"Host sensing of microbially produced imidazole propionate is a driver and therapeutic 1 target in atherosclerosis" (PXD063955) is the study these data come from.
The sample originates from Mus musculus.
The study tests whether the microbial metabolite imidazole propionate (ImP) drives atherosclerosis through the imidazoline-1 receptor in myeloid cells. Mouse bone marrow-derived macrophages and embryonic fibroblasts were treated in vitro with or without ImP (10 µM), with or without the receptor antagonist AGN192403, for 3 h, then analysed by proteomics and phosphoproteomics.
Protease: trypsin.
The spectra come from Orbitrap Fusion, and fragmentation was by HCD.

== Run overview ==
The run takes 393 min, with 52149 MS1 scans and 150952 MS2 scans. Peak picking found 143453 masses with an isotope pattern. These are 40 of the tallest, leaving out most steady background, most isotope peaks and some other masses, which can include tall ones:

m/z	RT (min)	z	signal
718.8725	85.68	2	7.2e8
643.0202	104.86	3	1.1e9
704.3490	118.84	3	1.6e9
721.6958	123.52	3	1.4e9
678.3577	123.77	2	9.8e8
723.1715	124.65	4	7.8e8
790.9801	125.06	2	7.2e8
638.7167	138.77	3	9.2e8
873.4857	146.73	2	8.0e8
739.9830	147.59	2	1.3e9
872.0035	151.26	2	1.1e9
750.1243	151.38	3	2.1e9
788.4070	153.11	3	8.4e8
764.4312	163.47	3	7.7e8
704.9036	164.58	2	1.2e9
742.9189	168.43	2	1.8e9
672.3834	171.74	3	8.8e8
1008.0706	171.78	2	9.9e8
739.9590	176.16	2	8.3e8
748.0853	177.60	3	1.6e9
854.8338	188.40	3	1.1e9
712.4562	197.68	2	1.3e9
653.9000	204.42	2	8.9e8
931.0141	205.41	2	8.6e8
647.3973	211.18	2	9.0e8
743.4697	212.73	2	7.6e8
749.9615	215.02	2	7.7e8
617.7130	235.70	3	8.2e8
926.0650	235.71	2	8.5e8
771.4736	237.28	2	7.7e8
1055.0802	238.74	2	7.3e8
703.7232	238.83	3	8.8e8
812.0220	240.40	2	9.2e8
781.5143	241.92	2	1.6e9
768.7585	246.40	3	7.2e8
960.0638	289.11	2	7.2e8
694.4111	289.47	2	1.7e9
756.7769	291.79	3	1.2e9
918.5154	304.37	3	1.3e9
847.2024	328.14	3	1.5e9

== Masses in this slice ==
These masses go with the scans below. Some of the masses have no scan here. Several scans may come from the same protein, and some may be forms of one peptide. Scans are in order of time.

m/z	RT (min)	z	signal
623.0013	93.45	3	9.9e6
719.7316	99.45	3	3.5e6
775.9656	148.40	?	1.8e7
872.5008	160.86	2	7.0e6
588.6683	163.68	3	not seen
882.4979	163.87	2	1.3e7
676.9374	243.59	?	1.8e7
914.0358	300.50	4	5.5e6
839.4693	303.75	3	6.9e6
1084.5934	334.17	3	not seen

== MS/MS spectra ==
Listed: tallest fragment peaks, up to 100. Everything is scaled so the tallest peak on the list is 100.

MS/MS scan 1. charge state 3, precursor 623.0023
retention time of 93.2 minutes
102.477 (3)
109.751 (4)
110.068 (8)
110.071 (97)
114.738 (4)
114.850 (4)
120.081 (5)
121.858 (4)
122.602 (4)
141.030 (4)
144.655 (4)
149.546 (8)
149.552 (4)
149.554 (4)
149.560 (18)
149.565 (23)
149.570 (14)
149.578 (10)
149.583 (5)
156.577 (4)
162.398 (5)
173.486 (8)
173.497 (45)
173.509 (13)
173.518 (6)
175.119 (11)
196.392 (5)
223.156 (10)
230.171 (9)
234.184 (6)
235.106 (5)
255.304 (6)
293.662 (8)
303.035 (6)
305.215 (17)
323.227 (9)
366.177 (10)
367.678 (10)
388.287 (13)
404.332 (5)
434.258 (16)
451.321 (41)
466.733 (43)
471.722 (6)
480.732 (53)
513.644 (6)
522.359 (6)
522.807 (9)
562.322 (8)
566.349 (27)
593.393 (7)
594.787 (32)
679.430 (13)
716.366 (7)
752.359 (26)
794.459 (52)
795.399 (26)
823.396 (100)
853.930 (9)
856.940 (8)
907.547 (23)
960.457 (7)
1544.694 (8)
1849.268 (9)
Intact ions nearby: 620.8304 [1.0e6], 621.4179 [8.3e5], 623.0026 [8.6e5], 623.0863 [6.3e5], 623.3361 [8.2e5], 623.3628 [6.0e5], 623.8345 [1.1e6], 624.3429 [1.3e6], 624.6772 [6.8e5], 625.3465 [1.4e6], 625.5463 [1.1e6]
Call: (tmtpro)-EC(cam)TGAHIDIDK(tmtpro)
Conf.: 0.99
Other contenders: n/a
Source protein: Ankyrin repeat domain-containing protein 17 (Ankrd17, Q99NH0)
Explained peaks: 110.07 [Imm-H] | 305.22 [intact tag] | 366.18 [int. HID] | 434.26 [b(1)] | 451.32 [y(1)] | 471.72 [b(6)-H2O²⁺] | 480.73 [b(6)²⁺] | 522.81 [y(6)²⁺] | 566.35 [y(2)] | 594.79 [b(8)²⁺] | 679.43 [y(3)] | 752.36 [b(4)] | 794.46 [y(4)] | 795.40 [a(5)] | 823.40 [b(5)] | 907.55 [y(5)] | 960.46 [b(6)]

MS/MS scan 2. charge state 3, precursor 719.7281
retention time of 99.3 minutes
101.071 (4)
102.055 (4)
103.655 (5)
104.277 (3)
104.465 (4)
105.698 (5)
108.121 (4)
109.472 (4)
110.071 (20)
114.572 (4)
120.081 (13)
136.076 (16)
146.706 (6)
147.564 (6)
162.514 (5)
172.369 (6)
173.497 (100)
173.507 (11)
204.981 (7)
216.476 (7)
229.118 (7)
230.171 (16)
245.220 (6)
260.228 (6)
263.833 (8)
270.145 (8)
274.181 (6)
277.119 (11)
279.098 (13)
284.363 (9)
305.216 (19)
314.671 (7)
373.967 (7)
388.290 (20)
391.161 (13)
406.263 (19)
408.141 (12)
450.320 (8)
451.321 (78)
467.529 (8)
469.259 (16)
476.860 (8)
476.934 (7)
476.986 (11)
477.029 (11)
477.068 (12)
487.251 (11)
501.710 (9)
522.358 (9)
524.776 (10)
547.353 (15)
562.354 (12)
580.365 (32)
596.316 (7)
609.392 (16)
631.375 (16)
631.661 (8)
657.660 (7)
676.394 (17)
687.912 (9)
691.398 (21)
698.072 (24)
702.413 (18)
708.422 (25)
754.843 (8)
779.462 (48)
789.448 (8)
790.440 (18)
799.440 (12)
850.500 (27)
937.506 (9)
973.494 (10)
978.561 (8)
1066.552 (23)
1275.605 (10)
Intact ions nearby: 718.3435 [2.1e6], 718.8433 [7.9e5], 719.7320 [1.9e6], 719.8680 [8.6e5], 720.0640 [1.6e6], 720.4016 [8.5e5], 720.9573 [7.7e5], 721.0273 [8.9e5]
Call: NK(tmtpro)ENFELQAAQEK(tmtpro)
Conf.: 0.99
Other contenders: n/a
Source protein: Ankyrin repeat domain-containing protein 17 (Ankrd17, Q99NH0)
Explained peaks: 101.07 [Imm-Q] | 102.06 [Imm-E] | 120.08 [Imm-F] | 274.18 [b(2)²⁺] | 305.22 [intact tag] | 391.16 [int. ENF] | 451.32 [y(1)] | 469.26 [b(5)²⁺] | 524.78 [b(6)-H2O²⁺] | 547.35 [b(2)] | 562.35 [y(2)-H2O] | 580.37 [y(2)] | 676.39 [b(3)] | 691.40 [y(3)-NH3] | 708.42 [y(3)] | 779.46 [y(4)] | 790.44 [b(4)] | 850.50 [y(5)] | 937.51 [b(5)] | 978.56 [y(6)] | 1066.55 [b(6)]

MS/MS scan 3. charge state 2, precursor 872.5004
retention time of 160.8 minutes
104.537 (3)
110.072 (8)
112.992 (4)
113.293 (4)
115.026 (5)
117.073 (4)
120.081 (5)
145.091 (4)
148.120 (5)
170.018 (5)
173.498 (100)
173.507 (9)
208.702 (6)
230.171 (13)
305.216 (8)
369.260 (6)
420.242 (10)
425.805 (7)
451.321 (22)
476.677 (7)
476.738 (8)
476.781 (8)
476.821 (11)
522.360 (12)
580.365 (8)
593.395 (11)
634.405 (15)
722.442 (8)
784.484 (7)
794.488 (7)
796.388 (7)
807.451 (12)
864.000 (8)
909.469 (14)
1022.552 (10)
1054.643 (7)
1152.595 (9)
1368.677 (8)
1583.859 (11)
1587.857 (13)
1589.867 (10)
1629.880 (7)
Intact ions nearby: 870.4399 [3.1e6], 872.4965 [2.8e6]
Call: (tmtpro)-DGSTMLIEAAK(tmtpro)
Conf.: 0.90
Other contenders: n/a
Source protein: Ankyrin repeat domain-containing protein 17 (Ankrd17, Q99NH0)
Explained peaks: 305.22 [intact tag] | 420.24 [b(1)] | 451.32 [y(1)] | 522.36 [y(2)] | 593.40 [y(3)] | 722.44 [y(4)] | 796.39 [b(5)] | 909.47 [b(6)] | 1022.55 [b(7)]

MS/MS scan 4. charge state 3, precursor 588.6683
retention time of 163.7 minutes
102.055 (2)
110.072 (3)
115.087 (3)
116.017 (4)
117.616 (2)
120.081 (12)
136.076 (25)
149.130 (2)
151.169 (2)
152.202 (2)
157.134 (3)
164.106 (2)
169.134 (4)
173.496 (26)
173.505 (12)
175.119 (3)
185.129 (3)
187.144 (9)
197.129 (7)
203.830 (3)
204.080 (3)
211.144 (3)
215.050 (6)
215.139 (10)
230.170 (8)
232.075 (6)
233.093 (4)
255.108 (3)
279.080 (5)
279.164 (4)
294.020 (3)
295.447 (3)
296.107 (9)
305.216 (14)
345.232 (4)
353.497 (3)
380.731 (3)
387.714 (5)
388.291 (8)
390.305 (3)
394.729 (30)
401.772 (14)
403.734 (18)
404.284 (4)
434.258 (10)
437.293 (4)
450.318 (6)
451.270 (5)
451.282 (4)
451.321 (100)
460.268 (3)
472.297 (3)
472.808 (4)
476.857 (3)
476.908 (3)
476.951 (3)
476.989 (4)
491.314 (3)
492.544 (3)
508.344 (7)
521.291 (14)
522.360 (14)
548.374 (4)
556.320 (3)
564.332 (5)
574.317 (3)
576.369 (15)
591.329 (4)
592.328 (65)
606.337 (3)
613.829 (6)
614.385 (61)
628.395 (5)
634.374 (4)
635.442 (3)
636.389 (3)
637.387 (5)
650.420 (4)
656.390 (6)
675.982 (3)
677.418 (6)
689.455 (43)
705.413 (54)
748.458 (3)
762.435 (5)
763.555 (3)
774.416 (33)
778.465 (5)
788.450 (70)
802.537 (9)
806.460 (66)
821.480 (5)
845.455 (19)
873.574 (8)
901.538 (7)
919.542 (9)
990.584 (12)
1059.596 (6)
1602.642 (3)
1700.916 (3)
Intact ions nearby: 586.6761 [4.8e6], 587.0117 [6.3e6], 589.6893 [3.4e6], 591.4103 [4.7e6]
Call: (tmtpro)-ESALTLAC(cam)YK(tmtpro)
Conf.: 0.99
Other contenders: n/a
Source protein: Ankyrin repeat domain-containing protein 17 (Ankrd17, Q99NH0)
Explained peaks: 102.06 [Imm-E] | 136.08 [Imm-Y] | 157.13 [int. AL-CO] | 185.13 [int. AL] | 187.14 [int. LT-CO] | 197.13 [int. LT-H2O] | 204.08 [int. AC(cam)-CO] | 215.14 [int. LT] | 232.08 [int. AC(cam)] | 305.22 [intact tag] | 387.71 [y(3)²⁺] | 434.26 [b(1)] | 451.32 [y(1)] | 521.29 [b(2)] | 564.33 [a(3)] | 574.32 [b(3)-H2O] | 592.33 [b(3)] | 614.39 [y(2)] | 677.42 [a(4)] | 705.41 [b(4)] | 774.42 [y(3)] | 778.47 [a(5)] | 788.45 [b(5)-H2O] | 806.46 [b(5)] | 845.46 [y(4)] | 901.54 [b(6)-H2O] | 919.54 [b(6)] | 990.58 [b(7)] | 1059.60 [y(6)]
Apparently also in the isolation window: (tmtpro)-TGLLIAAGGGGAAK(tmtpro) (3+), giving 522.36 [y(2)] | 576.37 [b(3)] | 650.42 [y(4)] | 689.46 [b(4)] | 802.54 [b(5)] | 821.48 [y(7)] | 873.57 [b(6)]

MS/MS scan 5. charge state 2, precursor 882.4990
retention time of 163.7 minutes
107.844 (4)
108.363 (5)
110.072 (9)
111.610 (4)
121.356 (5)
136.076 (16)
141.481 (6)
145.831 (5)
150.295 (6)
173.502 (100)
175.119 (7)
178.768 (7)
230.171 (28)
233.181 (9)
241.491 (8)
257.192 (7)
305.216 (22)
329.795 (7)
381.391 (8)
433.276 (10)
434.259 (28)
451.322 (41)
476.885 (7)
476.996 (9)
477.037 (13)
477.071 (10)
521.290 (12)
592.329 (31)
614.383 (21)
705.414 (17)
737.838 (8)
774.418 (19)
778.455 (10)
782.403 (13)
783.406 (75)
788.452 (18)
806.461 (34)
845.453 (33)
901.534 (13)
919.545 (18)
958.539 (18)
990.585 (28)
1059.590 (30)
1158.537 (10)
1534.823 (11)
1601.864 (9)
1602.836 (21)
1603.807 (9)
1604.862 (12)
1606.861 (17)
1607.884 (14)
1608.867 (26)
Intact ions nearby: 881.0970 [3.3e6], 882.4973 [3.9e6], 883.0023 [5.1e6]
The same neutral mass as scan 4, at another charge and at about the same time. Recurring here: scan 4's b(5), b(6), b(7), y(1), y(2), y(3), y(4) and y(6).
Call: (tmtpro)-ESALTLAC(cam)YK(tmtpro)
Conf.: 0.99
Other contenders: n/a
Source protein: Ankyrin repeat domain-containing protein 17 (Ankrd17, Q99NH0)
Explained peaks: 136.08 [Imm-Y] | 305.22 [intact tag] | 434.26 [b(1)] | 451.32 [y(1)] | 521.29 [b(2)] | 592.33 [b(3)] | 614.38 [y(2)] | 705.41 [b(4)] | 774.42 [y(3)] | 788.45 [b(5)-H2O] | 806.46 [b(5)] | 845.45 [y(4)] | 901.53 [b(6)-H2O] | 919.55 [b(6)] | 958.54 [y(5)] | 990.59 [b(7)] | 1059.59 [y(6)]

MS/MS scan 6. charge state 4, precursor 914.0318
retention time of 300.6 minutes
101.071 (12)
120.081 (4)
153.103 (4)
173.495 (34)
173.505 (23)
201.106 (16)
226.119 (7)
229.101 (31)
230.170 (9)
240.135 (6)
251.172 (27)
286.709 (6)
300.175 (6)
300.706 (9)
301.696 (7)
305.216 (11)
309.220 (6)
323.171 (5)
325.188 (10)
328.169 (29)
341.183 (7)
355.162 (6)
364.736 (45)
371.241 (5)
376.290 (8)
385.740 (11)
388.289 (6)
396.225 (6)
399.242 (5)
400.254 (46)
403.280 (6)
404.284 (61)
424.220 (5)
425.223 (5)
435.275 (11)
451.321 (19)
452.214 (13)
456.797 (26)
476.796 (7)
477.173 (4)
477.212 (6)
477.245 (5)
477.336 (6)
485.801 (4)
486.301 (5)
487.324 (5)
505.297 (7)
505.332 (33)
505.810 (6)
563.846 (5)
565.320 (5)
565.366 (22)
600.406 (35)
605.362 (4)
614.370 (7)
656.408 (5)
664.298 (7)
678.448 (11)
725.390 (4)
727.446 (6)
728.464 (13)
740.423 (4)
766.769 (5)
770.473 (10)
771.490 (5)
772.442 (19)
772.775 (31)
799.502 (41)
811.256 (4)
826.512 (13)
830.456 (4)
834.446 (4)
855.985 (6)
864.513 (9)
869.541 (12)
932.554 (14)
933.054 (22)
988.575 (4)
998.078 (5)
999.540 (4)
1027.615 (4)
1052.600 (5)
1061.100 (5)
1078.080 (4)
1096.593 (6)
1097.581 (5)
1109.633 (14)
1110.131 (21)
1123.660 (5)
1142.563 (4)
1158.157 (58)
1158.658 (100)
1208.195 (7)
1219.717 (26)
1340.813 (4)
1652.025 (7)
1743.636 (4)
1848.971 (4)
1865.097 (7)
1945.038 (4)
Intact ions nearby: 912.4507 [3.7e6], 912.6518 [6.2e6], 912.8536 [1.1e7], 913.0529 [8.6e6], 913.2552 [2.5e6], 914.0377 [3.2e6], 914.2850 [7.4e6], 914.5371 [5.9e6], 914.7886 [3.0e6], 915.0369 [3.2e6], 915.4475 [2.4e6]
Call: (tmtpro)-VPVQALPMVVPPQEPDK(tmtpro)PPANLAATLPVR
Conf.: 0.90
Other contenders: n/a
Source protein: Ankyrin repeat domain-containing protein 17 (Ankrd17, Q99NH0)
Explained peaks: 101.07 [Imm-Q] | 305.22 [intact tag] | 323.17 [int. PPQ] | 325.19 [int. PVQ] | 328.17 [int. PMV] | 355.16 [int. PQE] | 371.24 [y(3)] | 376.29 [a(1)] | 396.23 [int. PVQA] | 404.28 [b(1)] | 452.21 [int. PPQE] | 600.41 [b(3)] | 656.41 [y(6)] | 664.30 [int. PPQEPD] | 727.45 [y(7)] | 728.46 [b(4)] | 772.44 [y(19)³⁺] | 772.78 [y(19)³⁺ iso1] | 799.50 [b(5)] | 826.51 [y(13)²⁺] | 932.55 [y(15)²⁺] | 933.05 [y(15)²⁺ iso1] | 999.54 [int. PQEPDK(tmtpro)] | 1052.60 [y(17)-NH3²⁺] | 1061.10 [y(17)²⁺] | 1109.63 [y(18)²⁺] | 1110.13 [y(18)²⁺ iso1] | 1123.66 [b(8)-NH3] | 1158.16 [y(19)²⁺] | 1158.66 [y(19)²⁺ iso1] | 1219.72 [y(12)] | 1652.03 [y(13)]
Apparently also in the isolation window: (tmtpro)-TVPPAVTGVTFLSGGQSEEEASINLNAINK(tmtpro) (4+), giving 451.32 [y(1)] | 505.33 [b(2)] | 565.37 [y(2)] | 678.45 [y(3)] | 770.47 [b(5)] | 869.54 [b(6)] | 1027.62 [b(8)]

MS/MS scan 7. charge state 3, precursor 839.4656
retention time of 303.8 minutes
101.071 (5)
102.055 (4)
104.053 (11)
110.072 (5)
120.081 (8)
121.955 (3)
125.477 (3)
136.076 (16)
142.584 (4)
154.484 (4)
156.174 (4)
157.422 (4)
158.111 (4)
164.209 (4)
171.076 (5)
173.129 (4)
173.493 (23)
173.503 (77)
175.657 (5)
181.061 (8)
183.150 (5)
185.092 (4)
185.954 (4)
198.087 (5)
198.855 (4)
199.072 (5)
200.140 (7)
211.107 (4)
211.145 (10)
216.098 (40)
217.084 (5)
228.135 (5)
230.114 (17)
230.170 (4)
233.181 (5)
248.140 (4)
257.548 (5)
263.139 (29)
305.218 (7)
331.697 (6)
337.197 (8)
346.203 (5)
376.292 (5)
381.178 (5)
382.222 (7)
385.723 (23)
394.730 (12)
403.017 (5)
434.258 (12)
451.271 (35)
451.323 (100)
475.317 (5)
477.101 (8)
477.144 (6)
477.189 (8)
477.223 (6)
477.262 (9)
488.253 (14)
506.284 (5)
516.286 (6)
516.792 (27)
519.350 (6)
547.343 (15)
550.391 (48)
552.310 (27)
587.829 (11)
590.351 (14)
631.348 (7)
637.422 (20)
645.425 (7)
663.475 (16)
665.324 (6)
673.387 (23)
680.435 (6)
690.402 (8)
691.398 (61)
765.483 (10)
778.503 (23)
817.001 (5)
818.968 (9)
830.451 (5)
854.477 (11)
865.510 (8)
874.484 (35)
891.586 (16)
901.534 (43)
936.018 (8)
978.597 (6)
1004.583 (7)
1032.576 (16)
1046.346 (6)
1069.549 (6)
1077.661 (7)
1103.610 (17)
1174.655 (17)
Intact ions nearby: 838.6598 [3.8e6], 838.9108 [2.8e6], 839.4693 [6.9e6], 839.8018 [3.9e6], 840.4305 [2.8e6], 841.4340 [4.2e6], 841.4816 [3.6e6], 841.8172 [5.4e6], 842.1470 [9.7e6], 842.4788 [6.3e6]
Call: (tmtpro)-GDITPLMAASSGGYLDIVK(tmtpro)
Conf.: 0.90
Other contenders: n/a
Source protein: a variant or close relative of Ankyrin repeat domain-containing protein 17 (Ankrd17, Q99NH0)
Explained peaks: 104.05 [Imm-M] | 136.08 [Imm-Y] | 230.11 [int. AAS] | 305.22 [intact tag] | 451.32 [y(1)] | 477.26 [b(2)] | 550.39 [y(2)] | 590.35 [b(3)] | 663.48 [y(3)] | 673.39 [b(4)-H2O] | 691.40 [b(4)] | 778.50 [y(4)] | 891.59 [y(5)] | 901.53 [b(6)] | 1004.58 [a(7)] | 1032.58 [b(7)] | 1103.61 [b(8)] | 1174.66 [b(9)]

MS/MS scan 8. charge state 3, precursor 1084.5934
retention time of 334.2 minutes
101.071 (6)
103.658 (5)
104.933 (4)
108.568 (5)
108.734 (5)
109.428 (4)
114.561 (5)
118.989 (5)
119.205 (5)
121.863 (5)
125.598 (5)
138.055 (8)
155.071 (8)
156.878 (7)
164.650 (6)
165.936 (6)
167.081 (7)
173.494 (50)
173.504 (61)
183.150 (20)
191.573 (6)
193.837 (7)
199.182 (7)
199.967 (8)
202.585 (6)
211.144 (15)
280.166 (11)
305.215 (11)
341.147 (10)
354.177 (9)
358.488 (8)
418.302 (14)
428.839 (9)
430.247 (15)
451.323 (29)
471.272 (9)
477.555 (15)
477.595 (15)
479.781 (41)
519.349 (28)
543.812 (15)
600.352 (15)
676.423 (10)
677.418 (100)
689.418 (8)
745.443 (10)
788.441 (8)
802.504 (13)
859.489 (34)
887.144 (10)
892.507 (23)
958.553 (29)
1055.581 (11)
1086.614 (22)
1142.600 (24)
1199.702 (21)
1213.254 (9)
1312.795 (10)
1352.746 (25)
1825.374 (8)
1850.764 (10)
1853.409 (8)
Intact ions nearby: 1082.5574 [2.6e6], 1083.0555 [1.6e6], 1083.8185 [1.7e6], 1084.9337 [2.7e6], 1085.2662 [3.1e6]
Call: (tmtpro)-ITPENVQIIFDDPLPISYSQPEK(tmtpro)
Conf.: 0.99
Other contenders: n/a
Source protein: Ankyrin repeat domain-containing protein 17 (Ankrd17, Q99NH0)
Explained peaks: 101.07 [Imm-Q] | 183.15 [int. PL-CO] | 211.14 [int. PL] | 305.22 [intact tag] | 341.15 [int. PEN] | 418.30 [b(1)] | 451.32 [y(1)] | 519.35 [b(2)] | 677.42 [y(3)] | 745.44 [b(4)] | 788.44 [y(4)-NH3] | 859.49 [b(5)] | 892.51 [y(5)] | 958.55 [b(6)] | 1055.58 [y(6)] | 1086.61 [b(7)] | 1142.60 [y(7)] | 1199.70 [b(8)] | 1312.80 [b(9)] | 1352.75 [y(9)]

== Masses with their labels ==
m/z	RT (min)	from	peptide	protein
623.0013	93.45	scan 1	(tmtpro)-EC(cam)TGAHIDIDK(tmtpro)	Ankrd17
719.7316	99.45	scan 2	NK(tmtpro)ENFELQAAQEK(tmtpro)	Ankrd17
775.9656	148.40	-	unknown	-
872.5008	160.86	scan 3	(tmtpro)-DGSTMLIEAAK(tmtpro)	Ankrd17
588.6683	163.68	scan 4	(tmtpro)-ESALTLAC(cam)YK(tmtpro)	Ankrd17
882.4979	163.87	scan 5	(tmtpro)-ESALTLAC(cam)YK(tmtpro)	Ankrd17
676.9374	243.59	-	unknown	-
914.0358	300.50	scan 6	(tmtpro)-VPVQALPMVVPPQEPDK(tmtpro)PPANLAATLPVR	Ankrd17
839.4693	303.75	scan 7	(tmtpro)-GDITPLMAASSGGYLDIVK(tmtpro)	a variant or close relative of Ankrd17
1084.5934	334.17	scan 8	(tmtpro)-ITPENVQIIFDDPLPISYSQPEK(tmtpro)	Ankrd17

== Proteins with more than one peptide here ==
- Scans 1, 2, 3, 4, 5, 6, 7 and 8: 7 peptides of Ankyrin repeat domain-containing protein 17 (Ankrd17, Q99NH0) or of its close relatives.